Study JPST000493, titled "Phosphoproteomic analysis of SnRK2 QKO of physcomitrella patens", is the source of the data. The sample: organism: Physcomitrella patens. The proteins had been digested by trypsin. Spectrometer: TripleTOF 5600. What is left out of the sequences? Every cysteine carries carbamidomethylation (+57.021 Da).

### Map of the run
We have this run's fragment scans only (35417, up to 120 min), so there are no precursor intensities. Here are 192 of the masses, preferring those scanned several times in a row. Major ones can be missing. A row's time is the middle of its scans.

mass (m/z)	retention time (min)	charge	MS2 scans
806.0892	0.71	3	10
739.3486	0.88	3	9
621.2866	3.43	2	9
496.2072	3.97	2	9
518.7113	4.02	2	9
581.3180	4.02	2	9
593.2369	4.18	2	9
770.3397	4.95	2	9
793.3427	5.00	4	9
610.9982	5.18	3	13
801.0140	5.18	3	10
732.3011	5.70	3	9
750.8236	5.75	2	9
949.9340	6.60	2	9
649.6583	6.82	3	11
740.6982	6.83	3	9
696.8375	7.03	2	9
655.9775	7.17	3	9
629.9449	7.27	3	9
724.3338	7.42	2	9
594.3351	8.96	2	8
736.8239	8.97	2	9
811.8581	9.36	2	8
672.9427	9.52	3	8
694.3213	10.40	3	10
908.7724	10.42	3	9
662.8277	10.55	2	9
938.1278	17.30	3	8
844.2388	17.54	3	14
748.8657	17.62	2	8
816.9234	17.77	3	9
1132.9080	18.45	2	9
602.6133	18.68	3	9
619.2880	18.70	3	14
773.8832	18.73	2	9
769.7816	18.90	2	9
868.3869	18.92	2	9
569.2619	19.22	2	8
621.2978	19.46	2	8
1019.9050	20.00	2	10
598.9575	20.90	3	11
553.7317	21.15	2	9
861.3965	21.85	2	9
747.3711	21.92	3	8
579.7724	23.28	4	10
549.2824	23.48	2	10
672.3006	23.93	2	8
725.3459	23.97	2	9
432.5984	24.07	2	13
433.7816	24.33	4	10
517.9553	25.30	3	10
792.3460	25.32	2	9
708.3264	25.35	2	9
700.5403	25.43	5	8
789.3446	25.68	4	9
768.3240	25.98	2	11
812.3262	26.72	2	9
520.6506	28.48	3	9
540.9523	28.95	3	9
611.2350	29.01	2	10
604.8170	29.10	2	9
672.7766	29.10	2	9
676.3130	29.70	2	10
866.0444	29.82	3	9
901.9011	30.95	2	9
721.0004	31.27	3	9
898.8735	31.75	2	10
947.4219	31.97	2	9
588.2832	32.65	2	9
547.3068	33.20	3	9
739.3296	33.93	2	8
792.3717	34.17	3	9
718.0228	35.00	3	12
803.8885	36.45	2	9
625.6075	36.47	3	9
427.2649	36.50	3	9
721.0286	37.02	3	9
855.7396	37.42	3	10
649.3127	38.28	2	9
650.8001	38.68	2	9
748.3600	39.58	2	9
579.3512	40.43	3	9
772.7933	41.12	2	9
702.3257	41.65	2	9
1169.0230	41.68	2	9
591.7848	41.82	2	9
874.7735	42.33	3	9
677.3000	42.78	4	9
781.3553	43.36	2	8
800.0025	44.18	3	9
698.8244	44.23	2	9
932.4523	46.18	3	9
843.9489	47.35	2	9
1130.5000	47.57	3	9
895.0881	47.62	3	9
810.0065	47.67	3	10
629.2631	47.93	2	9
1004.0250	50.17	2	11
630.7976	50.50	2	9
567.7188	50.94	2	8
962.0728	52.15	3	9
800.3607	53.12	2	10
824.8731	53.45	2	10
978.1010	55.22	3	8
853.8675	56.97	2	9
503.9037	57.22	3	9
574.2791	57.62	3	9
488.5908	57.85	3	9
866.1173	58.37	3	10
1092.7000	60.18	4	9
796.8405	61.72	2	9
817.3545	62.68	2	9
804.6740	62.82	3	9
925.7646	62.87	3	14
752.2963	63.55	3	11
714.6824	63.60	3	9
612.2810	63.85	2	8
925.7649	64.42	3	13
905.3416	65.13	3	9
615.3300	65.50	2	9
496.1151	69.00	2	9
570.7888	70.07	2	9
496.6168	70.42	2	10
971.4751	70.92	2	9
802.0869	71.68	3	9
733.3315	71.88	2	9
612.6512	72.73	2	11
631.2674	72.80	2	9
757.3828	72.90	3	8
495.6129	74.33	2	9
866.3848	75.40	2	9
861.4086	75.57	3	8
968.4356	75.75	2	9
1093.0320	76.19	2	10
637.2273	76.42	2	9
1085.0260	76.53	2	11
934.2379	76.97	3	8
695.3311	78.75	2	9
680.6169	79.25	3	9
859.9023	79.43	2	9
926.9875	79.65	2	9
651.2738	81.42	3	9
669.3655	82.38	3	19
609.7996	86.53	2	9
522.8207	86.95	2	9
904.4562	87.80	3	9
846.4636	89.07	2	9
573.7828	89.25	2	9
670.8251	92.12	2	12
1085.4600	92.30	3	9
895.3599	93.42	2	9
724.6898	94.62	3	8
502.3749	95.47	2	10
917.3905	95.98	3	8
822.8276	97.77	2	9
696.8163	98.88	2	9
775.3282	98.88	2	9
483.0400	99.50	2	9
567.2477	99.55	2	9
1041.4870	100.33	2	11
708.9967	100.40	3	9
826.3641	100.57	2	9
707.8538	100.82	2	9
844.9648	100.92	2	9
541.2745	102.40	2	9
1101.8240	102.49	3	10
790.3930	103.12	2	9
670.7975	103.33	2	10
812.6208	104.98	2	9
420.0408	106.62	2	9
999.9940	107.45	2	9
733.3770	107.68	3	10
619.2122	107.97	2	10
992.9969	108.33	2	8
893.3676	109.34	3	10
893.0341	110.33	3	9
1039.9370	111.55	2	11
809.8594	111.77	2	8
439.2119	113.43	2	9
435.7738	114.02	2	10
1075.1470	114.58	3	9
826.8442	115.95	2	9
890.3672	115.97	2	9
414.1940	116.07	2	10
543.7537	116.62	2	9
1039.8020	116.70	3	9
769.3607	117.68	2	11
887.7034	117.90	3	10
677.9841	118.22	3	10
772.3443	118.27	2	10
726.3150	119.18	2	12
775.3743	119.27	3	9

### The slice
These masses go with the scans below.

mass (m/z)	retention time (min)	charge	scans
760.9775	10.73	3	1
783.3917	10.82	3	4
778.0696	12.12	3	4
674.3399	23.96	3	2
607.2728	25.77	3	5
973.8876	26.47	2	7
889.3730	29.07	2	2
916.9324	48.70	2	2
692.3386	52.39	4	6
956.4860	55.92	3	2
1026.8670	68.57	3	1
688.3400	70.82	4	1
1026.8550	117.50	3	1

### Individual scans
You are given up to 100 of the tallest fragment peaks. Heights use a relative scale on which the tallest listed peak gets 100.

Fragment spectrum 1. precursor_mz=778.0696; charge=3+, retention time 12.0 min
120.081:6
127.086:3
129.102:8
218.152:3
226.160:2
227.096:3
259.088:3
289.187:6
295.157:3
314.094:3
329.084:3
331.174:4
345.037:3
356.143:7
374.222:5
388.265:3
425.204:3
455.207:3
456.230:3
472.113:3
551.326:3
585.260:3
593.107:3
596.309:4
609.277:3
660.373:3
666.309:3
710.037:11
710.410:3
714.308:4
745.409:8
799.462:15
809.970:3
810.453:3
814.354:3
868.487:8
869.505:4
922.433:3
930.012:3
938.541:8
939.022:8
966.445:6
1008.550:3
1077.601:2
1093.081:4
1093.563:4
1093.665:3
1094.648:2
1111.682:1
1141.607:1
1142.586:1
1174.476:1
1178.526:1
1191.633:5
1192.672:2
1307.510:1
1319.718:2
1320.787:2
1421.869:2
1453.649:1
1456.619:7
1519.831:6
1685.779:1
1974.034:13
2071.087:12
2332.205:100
Fragment ions: 218.15 -> y2 +AK, 289.19 -> y3 +A, 799.46 -> y8, 1191.63 -> y11 +PKS(ph), 596.31 -> y11 2+, 1319.72 -> y12 +K, 1519.83 -> y14 +TV, 1974.03 -> y18, 2071.09 -> y19 +P, 1093.08 -> y21 2+ +GG, 456.23 -> b5, 585.26 -> b6 +E, 714.31 -> b7 +E, 1141.61 -> b11, 1093.56 -> b21 2+, 129.10 -> y1-H2O, 868.49 -> y9-H3PO4, 1320.79 -> y13-H3PO4, 1421.87 -> y14-H3PO4, 938.54 -> y18-H3PO4 2+, 745.41 -> precursor-H3PO4 3+, 2332.21 -> precursor, 120.08 -> imm(F)
Putative peptide: FGGPPEEVTVKPKS(ph)PQSVVAAK (confident, 99%)

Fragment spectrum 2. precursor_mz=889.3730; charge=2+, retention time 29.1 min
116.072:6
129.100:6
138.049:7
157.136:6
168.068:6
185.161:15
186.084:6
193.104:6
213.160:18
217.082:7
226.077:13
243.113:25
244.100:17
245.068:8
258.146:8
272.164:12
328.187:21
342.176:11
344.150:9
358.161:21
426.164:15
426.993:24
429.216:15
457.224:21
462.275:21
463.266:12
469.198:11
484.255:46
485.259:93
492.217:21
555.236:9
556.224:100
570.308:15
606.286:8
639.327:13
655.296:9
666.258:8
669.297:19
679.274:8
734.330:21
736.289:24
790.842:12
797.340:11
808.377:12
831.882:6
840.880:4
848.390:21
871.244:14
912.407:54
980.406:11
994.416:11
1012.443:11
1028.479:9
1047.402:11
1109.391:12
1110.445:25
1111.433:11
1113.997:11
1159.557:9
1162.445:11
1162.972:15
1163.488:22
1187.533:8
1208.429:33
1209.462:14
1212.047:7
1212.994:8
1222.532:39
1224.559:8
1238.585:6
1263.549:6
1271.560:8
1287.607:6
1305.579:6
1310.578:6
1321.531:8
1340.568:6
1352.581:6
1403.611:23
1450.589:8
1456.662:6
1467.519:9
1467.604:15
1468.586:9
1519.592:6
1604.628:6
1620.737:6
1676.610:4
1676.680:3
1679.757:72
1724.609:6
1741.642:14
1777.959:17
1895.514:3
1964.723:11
Fragment ions: 469.20 -> y3 +M(ox)M(ox)R, 556.22 -> y4 +S, 669.30 -> y5 +I, 912.41 -> y7 +NE, 1208.43 -> y9 +S(ph)E, 1321.53 -> y10 +L, 213.16 -> b2 +VL, 328.19 -> b3 +D, 457.22 -> b4 +E, 570.31 -> b5 +L, 980.41 -> b8 +S(ph)EN, 1222.53 -> b10 +EI, 848.39 -> y7-CH4SO, 1110.45 -> y9-H3PO4, 1352.58 -> y11-H3PO4, 1467.60 -> y12-H3PO4, 790.84 -> y13-H3PO4 2+, 639.33 -> b6-H3PO4, 358.16 -> int LDE
Putative peptide: VLDELS(ph)ENEISM(ox)M(ox)R (confident, 99%)

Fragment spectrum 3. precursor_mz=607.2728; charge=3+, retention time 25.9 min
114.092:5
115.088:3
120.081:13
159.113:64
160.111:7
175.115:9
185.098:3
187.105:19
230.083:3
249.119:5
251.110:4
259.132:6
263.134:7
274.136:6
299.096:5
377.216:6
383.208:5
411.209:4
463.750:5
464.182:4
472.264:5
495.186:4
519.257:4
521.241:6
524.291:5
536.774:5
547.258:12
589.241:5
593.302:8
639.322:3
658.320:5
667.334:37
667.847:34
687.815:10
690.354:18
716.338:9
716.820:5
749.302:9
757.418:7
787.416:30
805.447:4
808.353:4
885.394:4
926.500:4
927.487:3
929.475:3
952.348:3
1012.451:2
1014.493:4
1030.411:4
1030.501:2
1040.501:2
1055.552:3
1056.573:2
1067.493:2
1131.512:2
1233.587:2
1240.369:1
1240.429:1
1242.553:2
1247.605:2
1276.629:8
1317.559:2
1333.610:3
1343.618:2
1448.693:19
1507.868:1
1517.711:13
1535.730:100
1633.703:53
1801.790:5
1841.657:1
Fragment ions: 377.22 -> y3 +TTR, 524.29 -> y4 +F, 885.39 -> y7 +PPS(ph), 521.24 -> y8 2+ +R, 687.82 -> y11 2+ +GFE, 716.34 -> y12 2+ +G, 1633.70 -> y14 +SD, 187.11 -> b2 +SV, 274.14 -> b3 +S, 593.30 -> y5-H3PO4, 690.35 -> y6-H3PO4, 787.42 -> y7-H3PO4, 472.26 -> y8-H3PO4 2+, 536.77 -> y9-H3PO4 2+, 1276.63 -> y11-H3PO4, 667.33 -> y12-H3PO4 2+, 1448.69 -> y13-H3PO4, 1535.73 -> y14-H3PO4, 808.35 -> y14-H2O 2+, 159.11 -> a2, 120.08 -> imm(F)
Putative peptide: SVSDGGFERPPS(ph)FTTR (confident, 98%)

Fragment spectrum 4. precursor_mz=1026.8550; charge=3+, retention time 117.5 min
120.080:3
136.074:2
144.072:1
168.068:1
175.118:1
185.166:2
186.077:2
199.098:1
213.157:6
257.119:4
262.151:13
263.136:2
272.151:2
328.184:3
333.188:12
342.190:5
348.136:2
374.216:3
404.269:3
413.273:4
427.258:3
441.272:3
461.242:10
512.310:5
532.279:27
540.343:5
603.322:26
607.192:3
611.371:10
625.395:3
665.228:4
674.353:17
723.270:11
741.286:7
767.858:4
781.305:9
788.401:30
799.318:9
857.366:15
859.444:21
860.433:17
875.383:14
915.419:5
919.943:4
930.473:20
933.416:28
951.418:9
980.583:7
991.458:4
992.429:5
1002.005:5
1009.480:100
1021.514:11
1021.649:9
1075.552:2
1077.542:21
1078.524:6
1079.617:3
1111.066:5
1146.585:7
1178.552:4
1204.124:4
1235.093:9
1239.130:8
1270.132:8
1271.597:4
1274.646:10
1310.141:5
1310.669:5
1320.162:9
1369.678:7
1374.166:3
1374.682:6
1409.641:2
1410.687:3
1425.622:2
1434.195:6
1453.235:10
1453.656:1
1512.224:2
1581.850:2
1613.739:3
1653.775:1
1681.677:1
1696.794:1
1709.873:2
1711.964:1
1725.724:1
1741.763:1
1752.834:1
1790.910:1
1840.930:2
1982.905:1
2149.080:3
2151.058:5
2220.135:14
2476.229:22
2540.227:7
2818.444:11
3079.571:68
Fragment ions: 175.12 -> y1 +R, 262.15 -> y2 +S, 333.19 -> y3 +A, 461.24 -> y4 +Q, 532.28 -> y5 +A, 603.32 -> y6 +A, 674.35 -> y7 +A, 788.40 -> y8 +N, 859.44 -> y9 +A, 930.47 -> y10 +A, 1077.54 -> y11 +F, 1613.74 -> y15, 1270.13 -> y25 2+, 213.16 -> b2 +LV, 441.27 -> b4 +EV, 540.34 -> b5 +V, 611.37 -> b6 +A, 980.58 -> b10, 1709.87 -> b17, 2149.08 -> b20 +EYF, 2220.14 -> b21 +A, 2476.23 -> b24 +ANA, 1982.91 -> y19-NH3, 991.46 -> y19-H2O 2+, 185.17 -> a2, 413.27 -> a4, 328.18 -> int VEV, 427.26 -> int VEVV, 120.08 -> imm(F), 136.07 -> imm(Y)
Putative peptide: LVEVVAIANAVSGNKDEEYFAANAAAQASR (confident, 99%)

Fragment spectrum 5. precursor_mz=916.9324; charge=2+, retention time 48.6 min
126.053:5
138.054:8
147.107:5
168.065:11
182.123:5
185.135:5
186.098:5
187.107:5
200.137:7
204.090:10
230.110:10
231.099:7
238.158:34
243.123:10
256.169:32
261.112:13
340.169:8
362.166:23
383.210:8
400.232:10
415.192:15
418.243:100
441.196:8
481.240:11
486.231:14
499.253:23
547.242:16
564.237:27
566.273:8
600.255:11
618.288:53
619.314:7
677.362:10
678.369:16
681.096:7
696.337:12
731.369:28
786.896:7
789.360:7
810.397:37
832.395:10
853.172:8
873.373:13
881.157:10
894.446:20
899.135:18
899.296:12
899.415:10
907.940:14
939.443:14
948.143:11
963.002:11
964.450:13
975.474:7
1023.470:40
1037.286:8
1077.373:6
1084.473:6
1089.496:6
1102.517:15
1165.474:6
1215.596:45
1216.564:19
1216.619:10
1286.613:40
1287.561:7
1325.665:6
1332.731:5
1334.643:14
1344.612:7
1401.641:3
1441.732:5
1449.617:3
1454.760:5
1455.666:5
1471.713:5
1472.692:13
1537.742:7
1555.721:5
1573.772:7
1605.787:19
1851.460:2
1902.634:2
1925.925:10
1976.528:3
Fragment ions: 362.17 -> y3 +TQN, 547.24 -> y6 +GGA, 618.29 -> y7 +A, 731.37 -> y8 +I, 894.45 -> y9 +Y, 1023.47 -> y10 +E, 1334.64 -> y13 +PDV, 499.25 -> b5, 810.40 -> b8 +PDV, 939.44 -> b9 +E, 1102.52 -> b10 +Y, 1215.60 -> b11 +I, 1286.61 -> b12 +A, 1471.71 -> b15 +GGA, 415.19 -> y4-H2O, 481.24 -> b5-H2O, 1555.72 -> b16-NH3, 907.94 -> precursor-H2O 2+, 441.20 -> int PDVE
Putative peptide: ELAANPDVEYIAGGATQN (leaning, 75%)

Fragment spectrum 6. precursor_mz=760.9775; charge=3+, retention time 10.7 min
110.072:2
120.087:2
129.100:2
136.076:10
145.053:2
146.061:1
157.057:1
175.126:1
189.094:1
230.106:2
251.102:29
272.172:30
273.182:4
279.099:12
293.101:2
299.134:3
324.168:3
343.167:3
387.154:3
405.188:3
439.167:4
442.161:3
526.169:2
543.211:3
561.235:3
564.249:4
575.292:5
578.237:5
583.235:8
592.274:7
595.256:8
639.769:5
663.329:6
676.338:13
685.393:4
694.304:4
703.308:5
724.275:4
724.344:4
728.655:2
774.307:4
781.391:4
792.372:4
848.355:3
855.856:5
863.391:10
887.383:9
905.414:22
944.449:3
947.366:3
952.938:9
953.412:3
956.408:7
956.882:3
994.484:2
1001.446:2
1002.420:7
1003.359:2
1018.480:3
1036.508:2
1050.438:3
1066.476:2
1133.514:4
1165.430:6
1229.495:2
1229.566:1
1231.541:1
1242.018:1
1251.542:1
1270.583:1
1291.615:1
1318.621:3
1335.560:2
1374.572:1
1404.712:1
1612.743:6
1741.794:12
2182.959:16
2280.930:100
Fragment ions: 272.17 -> y2 +PR, 439.17 -> y3 +S(ph), 774.31 -> y6 +TSF, 855.86 -> y15 2+, 279.10 -> b2 +DY, 442.16 -> b3 +Y, 1050.44 -> b8, 583.24 -> b9 2+ +D, 639.77 -> b10 2+ +I, 1335.56 -> b11 +G, 848.36 -> b15 2+, 575.29 -> y5-H3PO4, 676.34 -> y6-H3PO4, 905.41 -> y9-H3PO4, 1018.48 -> y10-H3PO4, 1133.51 -> y11-H3PO4, 1270.58 -> y12-H3PO4, 1612.74 -> y15-H3PO4, 1741.79 -> y16-H3PO4, 952.94 -> y17-H3PO4 2+, 1374.57 -> b12-H2O, 956.41 -> b17-H3PO4 2+, 251.10 -> a2, 2280.93 -> precursor, 110.07 -> imm(H), 136.08 -> imm(Y)
Putative peptide: DYYEGERHDIGGDTSFS(ph)PR (confident, 98%)

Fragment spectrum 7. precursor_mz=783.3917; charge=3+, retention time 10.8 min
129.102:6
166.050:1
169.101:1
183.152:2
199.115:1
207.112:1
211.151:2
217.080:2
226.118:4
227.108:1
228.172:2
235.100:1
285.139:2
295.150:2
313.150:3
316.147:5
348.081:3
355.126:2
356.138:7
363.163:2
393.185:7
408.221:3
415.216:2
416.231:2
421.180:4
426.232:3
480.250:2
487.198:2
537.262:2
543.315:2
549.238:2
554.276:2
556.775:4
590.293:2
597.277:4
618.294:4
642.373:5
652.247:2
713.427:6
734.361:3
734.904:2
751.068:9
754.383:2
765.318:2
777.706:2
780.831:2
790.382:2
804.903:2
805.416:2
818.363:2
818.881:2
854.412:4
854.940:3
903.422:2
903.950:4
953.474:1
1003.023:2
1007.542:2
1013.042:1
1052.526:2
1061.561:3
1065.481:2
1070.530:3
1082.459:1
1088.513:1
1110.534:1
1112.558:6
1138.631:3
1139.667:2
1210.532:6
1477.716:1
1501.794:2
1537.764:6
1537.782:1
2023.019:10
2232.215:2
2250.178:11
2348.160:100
Fragment ions: 1210.53 -> y11, 818.36 -> y15 2+, 903.42 -> y17 2+ +VA, 1110.53 -> y21 2+, 228.17 -> b2 +KV, 543.32 -> b5 +SEV, 642.37 -> b6 +V, 713.43 -> b7 +A, 1138.63 -> b11, 652.25 -> y6-NH3, 1112.56 -> y11-H3PO4, 556.78 -> y11-H3PO4 2+, 1537.76 -> y15-H3PO4, 804.90 -> y16-H3PO4 2+, 2023.02 -> y20-H3PO4, 1061.56 -> y21-H3PO4 2+, 426.23 -> b4-H2O, 1007.54 -> b10-H2O, 777.71 -> precursor-NH3 3+, 2348.16 -> precursor, 313.15 -> int PQS, 316.15 -> int VSE, 415.22 -> int VSEV
Putative peptide: KVSEVVAPQSIPEEVSS(ph)GRGGR (tentative, 55%); else KVSEVVAPQSIPEEVS(ph)SGRGGR (doubtful, 30%)
Too few site-determining ions to place the modification firmly.

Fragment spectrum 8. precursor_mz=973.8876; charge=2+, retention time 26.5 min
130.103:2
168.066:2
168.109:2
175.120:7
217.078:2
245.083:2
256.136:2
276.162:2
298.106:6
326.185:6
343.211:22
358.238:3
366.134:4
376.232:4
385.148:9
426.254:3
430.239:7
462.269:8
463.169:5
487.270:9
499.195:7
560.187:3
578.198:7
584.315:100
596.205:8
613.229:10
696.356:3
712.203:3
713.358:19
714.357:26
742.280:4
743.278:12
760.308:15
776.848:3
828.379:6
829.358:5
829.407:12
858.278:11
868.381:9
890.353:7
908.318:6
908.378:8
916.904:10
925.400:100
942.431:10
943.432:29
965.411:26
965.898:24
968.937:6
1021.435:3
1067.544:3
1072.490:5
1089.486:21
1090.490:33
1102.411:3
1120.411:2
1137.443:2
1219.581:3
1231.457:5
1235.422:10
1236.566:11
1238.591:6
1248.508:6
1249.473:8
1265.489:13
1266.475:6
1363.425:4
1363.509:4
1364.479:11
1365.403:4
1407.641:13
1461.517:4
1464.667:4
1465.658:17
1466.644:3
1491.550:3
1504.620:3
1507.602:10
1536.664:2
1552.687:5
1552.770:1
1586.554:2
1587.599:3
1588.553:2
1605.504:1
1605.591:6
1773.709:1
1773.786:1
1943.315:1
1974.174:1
Fragment ions: 175.12 -> y1 +R, 343.21 -> y3 +PA, 430.24 -> y4 +S, 487.27 -> y5 +G, 584.32 -> y6 +P, 713.36 -> y7 +E, 828.38 -> y8 +D, 942.43 -> y9 +N, 1089.49 -> y10 +F, 1236.57 -> y11 +F, 1407.64 -> y13 +GN, 1464.67 -> y14 +G, 858.28 -> b10, 326.19 -> y3-NH3, 925.40 -> y9-NH3, 1072.49 -> y10-NH3, 385.15 -> b6-H3PO4, 499.20 -> b8-H3PO4, 613.23 -> b9-H3PO4, 760.31 -> b10-H3PO4, 1265.49 -> b14-H3PO4, 1586.55 -> b17-H2O
Putative peptide: GGSGGS(ph)GGNFFNDEPGSPAR (tentative, 60%); else GGS(ph)GGSGGNFFNDEPGSPAR (tentative, 40%)
Too few site-determining ions to place the modification firmly.

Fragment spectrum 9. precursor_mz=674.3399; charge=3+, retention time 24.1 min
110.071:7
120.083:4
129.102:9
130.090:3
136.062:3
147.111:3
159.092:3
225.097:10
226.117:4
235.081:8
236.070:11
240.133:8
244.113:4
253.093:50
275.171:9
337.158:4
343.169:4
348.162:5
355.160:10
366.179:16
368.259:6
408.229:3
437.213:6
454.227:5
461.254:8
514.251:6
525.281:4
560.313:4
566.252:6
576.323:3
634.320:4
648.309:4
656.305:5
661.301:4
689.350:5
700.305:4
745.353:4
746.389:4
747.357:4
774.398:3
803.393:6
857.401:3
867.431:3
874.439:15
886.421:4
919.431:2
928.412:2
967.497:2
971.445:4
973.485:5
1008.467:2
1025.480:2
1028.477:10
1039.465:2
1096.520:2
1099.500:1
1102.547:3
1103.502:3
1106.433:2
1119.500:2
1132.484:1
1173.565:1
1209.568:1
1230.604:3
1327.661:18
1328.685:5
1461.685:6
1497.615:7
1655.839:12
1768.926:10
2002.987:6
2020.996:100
Fragment ions: 147.11 -> y1 +K, 275.17 -> y3 +GA, 461.25 -> y4 +W, 560.31 -> y5 +V, 689.35 -> y6 +E, 803.39 -> y7 +N, 874.44 -> y8 +A, 1102.55 -> y10 +EV, 1230.60 -> y12 +GA, 1327.66 -> y13 +P, 1655.84 -> y16 +AEK, 1768.93 -> y17 +I, 253.09 -> b2 +DH, 366.18 -> b3 +I, 437.21 -> b4 +A, 566.25 -> b5 +E, 1461.69 -> b14, 129.10 -> y1-H2O, 857.40 -> y8-NH3, 235.08 -> b2-H2O, 348.16 -> b3-H2O, 225.10 -> a2, 2021.00 -> precursor, 226.12 -> int PGA, 355.16 -> int PGAE, 454.23 -> int PGAEV, 110.07 -> imm(H), 159.09 -> imm(W)
Putative peptide: DHIAEKPGAEVANEVWGAK (confident, 99%)

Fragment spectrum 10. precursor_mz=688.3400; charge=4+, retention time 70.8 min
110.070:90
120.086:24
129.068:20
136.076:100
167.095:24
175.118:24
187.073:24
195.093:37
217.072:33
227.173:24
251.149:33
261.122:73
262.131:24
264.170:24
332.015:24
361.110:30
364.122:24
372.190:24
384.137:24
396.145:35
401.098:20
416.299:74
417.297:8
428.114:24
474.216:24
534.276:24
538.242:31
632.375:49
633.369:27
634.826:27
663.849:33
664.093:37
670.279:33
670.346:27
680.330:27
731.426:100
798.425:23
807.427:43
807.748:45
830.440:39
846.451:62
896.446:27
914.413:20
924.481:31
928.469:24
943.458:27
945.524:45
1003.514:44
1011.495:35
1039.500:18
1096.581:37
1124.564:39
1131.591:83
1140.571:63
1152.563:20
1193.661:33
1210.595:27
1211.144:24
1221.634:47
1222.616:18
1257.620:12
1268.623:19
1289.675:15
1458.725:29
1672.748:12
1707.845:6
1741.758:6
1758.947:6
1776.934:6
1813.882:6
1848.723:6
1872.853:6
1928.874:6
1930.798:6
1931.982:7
Fragment ions: 416.30 -> y3 +IRK, 632.38 -> y5 +SE, 731.43 -> y6 +V, 846.45 -> y7 +D, 945.52 -> y8 +V, 1131.59 -> y10 +GE, 634.83 -> y11 2+ +H, 928.47 -> y16 2+, 261.12 -> b2 +YP, 264.17 -> y4-H2O 2+, 1707.85 -> b15-H3PO4, 663.85 -> precursor-H3PO4 4+, 110.07 -> imm(H), 136.08 -> imm(Y)
Putative peptide: YPSMPRYPLS(ph)PLHGEVDVSEIRK (leaning, 70%); else YPS(ph)MPRYPLSPLHGEVDVSEIRK (doubtful, 10%); else YPSMPRY(ph)PLSPLHGEVDVSEIRK (doubtful, 5%)
Too few site-determining ions to place the modification firmly.

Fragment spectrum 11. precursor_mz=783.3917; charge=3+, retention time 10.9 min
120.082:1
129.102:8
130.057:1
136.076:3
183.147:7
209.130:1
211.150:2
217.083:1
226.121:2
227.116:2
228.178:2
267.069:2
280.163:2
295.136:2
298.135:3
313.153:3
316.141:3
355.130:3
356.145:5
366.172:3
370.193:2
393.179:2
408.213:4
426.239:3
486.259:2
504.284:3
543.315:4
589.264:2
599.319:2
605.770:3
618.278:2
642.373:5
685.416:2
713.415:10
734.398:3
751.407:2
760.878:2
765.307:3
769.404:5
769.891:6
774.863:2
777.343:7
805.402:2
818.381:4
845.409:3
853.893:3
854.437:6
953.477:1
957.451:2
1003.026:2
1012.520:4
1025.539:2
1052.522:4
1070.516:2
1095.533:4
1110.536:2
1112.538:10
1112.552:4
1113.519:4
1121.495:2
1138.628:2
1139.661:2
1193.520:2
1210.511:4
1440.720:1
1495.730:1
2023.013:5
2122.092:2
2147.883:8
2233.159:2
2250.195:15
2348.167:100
Fragment ions: 1210.51 -> y11, 605.77 -> y11 2+, 818.38 -> y15 2+, 853.89 -> y16 2+ +A, 1110.54 -> y21 2+, 543.32 -> b5, 642.37 -> b6 +V, 713.42 -> b7 +A, 1138.63 -> b11, 1112.54 -> y11-H3PO4, 1440.72 -> y14-H3PO4, 769.40 -> y15-H3PO4 2+, 854.44 -> y17-H3PO4 2+, 2023.01 -> y20-H3PO4, 2122.09 -> y21-H3PO4, 426.24 -> b4-H2O, 504.28 -> b10-H2O 2+, 356.15 -> int PEE
Putative peptide: KVSEVVAPQSIPEEVSS(ph)GRGGR (tentative, 45%); else KVSEVVAPQSIPEEVS(ph)SGRGGR (tentative, 45%)
Too few site-determining ions to place the modification firmly.

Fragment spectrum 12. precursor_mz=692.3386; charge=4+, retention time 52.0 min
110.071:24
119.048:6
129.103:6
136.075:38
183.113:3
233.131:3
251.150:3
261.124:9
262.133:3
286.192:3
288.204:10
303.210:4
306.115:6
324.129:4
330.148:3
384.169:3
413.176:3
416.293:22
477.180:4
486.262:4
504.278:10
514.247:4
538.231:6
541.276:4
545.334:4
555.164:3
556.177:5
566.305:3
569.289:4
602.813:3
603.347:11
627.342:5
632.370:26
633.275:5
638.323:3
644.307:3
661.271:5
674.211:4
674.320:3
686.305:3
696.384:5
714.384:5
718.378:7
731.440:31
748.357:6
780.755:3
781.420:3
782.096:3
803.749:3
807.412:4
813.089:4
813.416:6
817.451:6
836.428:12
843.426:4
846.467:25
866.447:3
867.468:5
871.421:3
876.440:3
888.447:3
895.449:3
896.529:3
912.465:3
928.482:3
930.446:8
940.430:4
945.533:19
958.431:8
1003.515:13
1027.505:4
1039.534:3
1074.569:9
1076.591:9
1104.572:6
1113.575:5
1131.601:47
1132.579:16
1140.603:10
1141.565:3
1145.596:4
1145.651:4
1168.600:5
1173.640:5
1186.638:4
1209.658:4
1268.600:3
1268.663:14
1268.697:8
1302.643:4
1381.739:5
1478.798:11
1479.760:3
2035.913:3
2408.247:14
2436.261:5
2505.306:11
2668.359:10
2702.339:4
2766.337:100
Fragment ions: 303.21 -> y2 +RK, 416.29 -> y3 +I, 545.33 -> y4 +E, 632.37 -> y5 +S, 731.44 -> y6 +V, 846.47 -> y7 +D, 945.53 -> y8 +V, 1074.57 -> y9 +E, 1131.60 -> y10 +G, 566.31 -> y10 2+, 1268.66 -> y11 +H, 1381.74 -> y12 +L, 1478.80 -> y13 +P, 928.48 -> y16 2+ +PLS(ph), 261.12 -> b2 +YP, 748.36 -> b6, 2035.91 -> b17, 129.10 -> y1-H2O, 286.19 -> y2-NH3, 1113.58 -> y10-H2O, 871.42 -> y15-NH3 2+, 2408.25 -> y21-H3PO4, 2505.31 -> y22-H3PO4, 330.15 -> b3-H2O, 477.18 -> b4-H2O, 644.31 -> b11-H3PO4 2+, 233.13 -> a2, 2766.34 -> precursor, 251.15 -> int LH, 324.13 -> int HGE, 110.07 -> imm(H), 136.08 -> imm(Y)
Putative peptide: YPSM(ox)PRYPLS(ph)PLHGEVDVSEIRK (leaning, 80%); else YPS(ph)M(ox)PRYPLSPLHGEVDVSEIRK (doubtful, 20%)
Too few site-determining ions to place the modification firmly.

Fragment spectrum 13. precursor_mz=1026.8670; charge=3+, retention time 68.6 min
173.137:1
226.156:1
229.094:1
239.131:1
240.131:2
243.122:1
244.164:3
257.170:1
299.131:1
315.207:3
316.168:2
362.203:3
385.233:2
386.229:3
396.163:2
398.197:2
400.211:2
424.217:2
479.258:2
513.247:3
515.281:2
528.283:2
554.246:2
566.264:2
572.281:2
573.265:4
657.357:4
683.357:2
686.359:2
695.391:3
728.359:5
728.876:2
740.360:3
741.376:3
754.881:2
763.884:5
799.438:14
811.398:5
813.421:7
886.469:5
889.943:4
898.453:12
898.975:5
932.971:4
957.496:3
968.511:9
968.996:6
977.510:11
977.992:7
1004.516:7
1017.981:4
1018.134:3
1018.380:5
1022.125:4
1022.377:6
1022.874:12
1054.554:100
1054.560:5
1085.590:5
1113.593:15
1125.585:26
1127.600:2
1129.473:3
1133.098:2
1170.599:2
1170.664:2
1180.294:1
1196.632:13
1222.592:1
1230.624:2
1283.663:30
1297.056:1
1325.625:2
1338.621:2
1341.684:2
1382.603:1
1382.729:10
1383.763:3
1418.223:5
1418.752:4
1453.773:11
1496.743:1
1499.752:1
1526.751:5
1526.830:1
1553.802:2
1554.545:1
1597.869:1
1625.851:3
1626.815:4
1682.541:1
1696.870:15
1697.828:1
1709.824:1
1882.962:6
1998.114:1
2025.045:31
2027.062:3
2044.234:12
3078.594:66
Fragment ions: 244.16 -> y2 +PK, 315.21 -> y3 +A, 515.28 -> y5 +EA, 657.36 -> y7 +AA, 886.47 -> y10 +ASA, 957.50 -> y11 +A, 479.26 -> y11 2+, 1054.55 -> y12 +P, 1125.59 -> y13 +A, 1196.63 -> y14 +A, 1283.66 -> y15 +S, 1382.73 -> y16 +V, 1453.77 -> y17 +A, 573.27 -> b5, 686.36 -> b6 +L, 799.44 -> b7 +I, 1113.59 -> b10 +TNV, 1170.60 -> b11 +G, 1341.68 -> b14 +GGG, 728.36 -> b16 2+ +GG, 1526.75 -> b17 +A, 763.88 -> b17 2+, 1625.85 -> b18 +V, 813.42 -> b18 2+, 1696.87 -> b19 +A, 898.45 -> b20 2+ +V, 1882.96 -> b21 +S, 977.51 -> b22 2+ +A, 2025.05 -> b23 +A, 1418.22 -> b33 2+, 226.16 -> y2-H2O, 683.36 -> y16-NH3 2+, 754.88 -> b17-H2O 2+, 889.94 -> b20-NH3 2+, 932.97 -> b21-H2O 2+, 968.51 -> b22-H2O 2+, 969.00 -> b22-NH3 2+, 1004.52 -> b23-NH3 2+, 3078.59 -> precursor, 229.09 -> int GGGG
Putative peptide: RSVDDLITNVGGGGGGAVAVSAAPAASAAAEAAPK (confident, 99%)

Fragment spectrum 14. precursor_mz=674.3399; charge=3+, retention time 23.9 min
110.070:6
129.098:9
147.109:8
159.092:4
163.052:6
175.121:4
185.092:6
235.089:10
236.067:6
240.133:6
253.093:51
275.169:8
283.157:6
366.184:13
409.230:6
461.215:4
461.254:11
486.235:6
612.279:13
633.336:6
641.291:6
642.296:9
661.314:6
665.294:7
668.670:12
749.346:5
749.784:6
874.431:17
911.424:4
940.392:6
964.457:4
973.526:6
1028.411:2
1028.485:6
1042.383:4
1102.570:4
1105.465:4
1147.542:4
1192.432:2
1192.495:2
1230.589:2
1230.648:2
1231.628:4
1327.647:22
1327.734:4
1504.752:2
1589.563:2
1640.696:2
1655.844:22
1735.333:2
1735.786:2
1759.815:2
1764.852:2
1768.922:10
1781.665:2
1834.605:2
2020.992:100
The same precursor as scan 9 and at about the same time. Recurring here: that scan's y3, y4, y8, y10, y12, y13, y16 and y17.
Fragment ions: 275.17 -> y3 +GAK, 461.25 -> y4 +W, 874.43 -> y8, 973.53 -> y9 +V, 1102.57 -> y10 +E, 1230.59 -> y12 +GA, 1327.65 -> y13 +P, 1655.84 -> y16 +AEK, 1768.92 -> y17 +I, 253.09 -> b2 +DH, 366.18 -> b3 +I, 668.67 -> precursor-NH3 3+, 110.07 -> imm(H), 159.09 -> imm(W)
Putative peptide: DHIAEKPGAEVANEVWGAK (confident, 99%)

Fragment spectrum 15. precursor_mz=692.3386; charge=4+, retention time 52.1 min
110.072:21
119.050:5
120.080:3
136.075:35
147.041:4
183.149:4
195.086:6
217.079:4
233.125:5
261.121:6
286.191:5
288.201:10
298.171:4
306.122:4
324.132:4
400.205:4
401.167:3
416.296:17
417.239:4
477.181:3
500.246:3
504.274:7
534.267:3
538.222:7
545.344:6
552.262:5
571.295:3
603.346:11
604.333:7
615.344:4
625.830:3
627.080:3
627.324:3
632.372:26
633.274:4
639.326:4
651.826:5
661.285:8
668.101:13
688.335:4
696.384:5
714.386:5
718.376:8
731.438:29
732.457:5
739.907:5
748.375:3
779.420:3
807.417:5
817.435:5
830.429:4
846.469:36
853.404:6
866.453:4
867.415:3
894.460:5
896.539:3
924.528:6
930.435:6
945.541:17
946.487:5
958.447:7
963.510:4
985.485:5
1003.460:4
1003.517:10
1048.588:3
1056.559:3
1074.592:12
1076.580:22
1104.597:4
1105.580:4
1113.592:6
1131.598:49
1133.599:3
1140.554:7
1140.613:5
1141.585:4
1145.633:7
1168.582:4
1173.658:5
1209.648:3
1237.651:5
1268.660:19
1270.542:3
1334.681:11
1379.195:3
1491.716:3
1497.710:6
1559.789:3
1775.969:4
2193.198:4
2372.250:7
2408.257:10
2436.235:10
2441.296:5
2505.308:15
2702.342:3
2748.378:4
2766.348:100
Fragment ions: 416.30 -> y3 +IRK, 545.34 -> y4 +E, 632.37 -> y5 +S, 731.44 -> y6 +V, 846.47 -> y7 +D, 945.54 -> y8 +V, 1074.59 -> y9 +E, 1131.60 -> y10 +G, 1268.66 -> y11 +H, 739.91 -> y13 2+ +PL, 1775.97 -> y16 +PLS, 261.12 -> b2 +YP, 286.19 -> y2-NH3, 615.34 -> y5-NH3, 1056.56 -> y9-H2O, 1113.59 -> y10-H2O, 625.83 -> y11-H2O 2+, 2408.26 -> y21-H3PO4, 2505.31 -> y22-H3PO4, 477.18 -> b4-H3PO4, 552.26 -> b9-H3PO4 2+, 1270.54 -> b10-H2O, 233.13 -> a2, 2766.35 -> precursor, 195.09 -> int HG, 306.12 -> int HGE-H2O, 324.13 -> int HGE, 401.17 -> int GEVD, 534.27 -> int PLHGE, 110.07 -> imm(H), 136.08 -> imm(Y)
Putative peptide: YPS(ph)M(ox)PRYPLSPLHGEVDVSEIRK (leaning, 75%); else YPSM(ox)PRYPLS(ph)PLHGEVDVSEIRK (doubtful, 15%); else YPSM(ox)PRY(ph)PLSPLHGEVDVSEIRK (doubtful, 5%)
Too few site-determining ions to place the modification firmly.

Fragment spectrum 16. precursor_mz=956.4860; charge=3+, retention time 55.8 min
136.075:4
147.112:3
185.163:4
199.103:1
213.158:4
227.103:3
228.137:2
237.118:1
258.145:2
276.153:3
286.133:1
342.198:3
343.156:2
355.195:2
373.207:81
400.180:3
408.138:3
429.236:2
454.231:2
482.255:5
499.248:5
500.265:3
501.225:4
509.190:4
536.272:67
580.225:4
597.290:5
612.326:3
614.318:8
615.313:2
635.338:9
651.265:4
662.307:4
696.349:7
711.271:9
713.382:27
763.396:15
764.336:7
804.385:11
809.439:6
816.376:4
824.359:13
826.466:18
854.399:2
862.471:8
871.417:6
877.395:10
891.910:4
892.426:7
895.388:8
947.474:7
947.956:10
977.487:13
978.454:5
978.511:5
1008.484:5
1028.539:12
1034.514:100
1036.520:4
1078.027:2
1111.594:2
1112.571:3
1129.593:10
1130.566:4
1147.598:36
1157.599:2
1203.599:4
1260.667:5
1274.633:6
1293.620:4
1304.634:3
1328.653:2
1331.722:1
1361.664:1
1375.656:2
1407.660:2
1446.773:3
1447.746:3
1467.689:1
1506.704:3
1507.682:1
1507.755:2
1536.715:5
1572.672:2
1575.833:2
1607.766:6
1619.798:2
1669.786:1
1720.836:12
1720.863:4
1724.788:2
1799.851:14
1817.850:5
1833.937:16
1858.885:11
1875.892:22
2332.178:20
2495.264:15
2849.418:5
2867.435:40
Fragment ions: 147.11 -> y1 +K, 276.15 -> y2 +E, 373.21 -> y3 +P, 536.27 -> y4 +Y, 635.34 -> y5 +V, 763.40 -> y6 +Q, 862.47 -> y7 +V, 977.49 -> y8 +D, 1034.51 -> y9 +G, 1147.60 -> y10 +L, 1260.67 -> y11 +L, 1331.72 -> y12 +A, 1446.77 -> y13 +D, 1078.03 -> y19 2+, 213.16 -> b2 +VI, 342.20 -> b3 +E, 429.24 -> b4 +S, 500.27 -> b5 +A, 614.32 -> b6 +N, 713.38 -> b7 +V, 826.47 -> b8 +I, 1028.54 -> b10 +MA, 1129.59 -> b11 +T, 1536.72 -> b14 +YED, 1607.77 -> b15 +A, 1720.84 -> b16 +L, 1833.94 -> b17 +L, 2332.18 -> b22, 2495.26 -> b23 +Y, 258.15 -> y2-H2O, 355.20 -> y3-H2O, 1130.57 -> y10-NH3, 947.47 -> y17-NH3 2+, 482.26 -> b5-H2O, 597.29 -> b6-NH3, 696.35 -> b7-NH3, 809.44 -> b8-NH3, 1111.59 -> b11-H2O, 1112.57 -> b11-NH3, 1274.63 -> b12-H2O, 185.16 -> a2, 2867.44 -> precursor, 227.10 -> int PE, 400.18 -> int GDVQ, 408.14 -> int YED, 509.19 -> int TYED, 136.08 -> imm(Y)
Putative peptide: VIESANVIMATYEDALLGDVQVYPEK (confident, 99%)

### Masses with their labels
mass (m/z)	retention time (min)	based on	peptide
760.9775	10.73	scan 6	DYYEGERHDIGGDTSFS(ph)PR
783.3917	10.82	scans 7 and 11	KVSEVVAPQSIPEEVSS(ph)GRGGR (site uncertain)
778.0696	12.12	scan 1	FGGPPEEVTVKPKS(ph)PQSVVAAK
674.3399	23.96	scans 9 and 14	DHIAEKPGAEVANEVWGAK
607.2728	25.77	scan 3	SVSDGGFERPPS(ph)FTTR
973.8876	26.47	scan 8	GGSGGS(ph)GGNFFNDEPGSPAR (site uncertain)
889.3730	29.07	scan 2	VLDELS(ph)ENEISM(ox)M(ox)R
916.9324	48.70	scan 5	ELAANPDVEYIAGGATQN (uncertain)
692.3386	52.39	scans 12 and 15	YPSM(ox)PRYPLS(ph)PLHGEVDVSEIRK (site uncertain)
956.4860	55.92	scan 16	VIESANVIMATYEDALLGDVQVYPEK
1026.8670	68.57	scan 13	RSVDDLITNVGGGGGGAVAVSAAPAASAAAEAAPK
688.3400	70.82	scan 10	YPSMPRYPLS(ph)PLHGEVDVSEIRK (site uncertain)
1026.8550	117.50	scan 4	LVEVVAIANAVSGNKDEEYFAANAAAQASR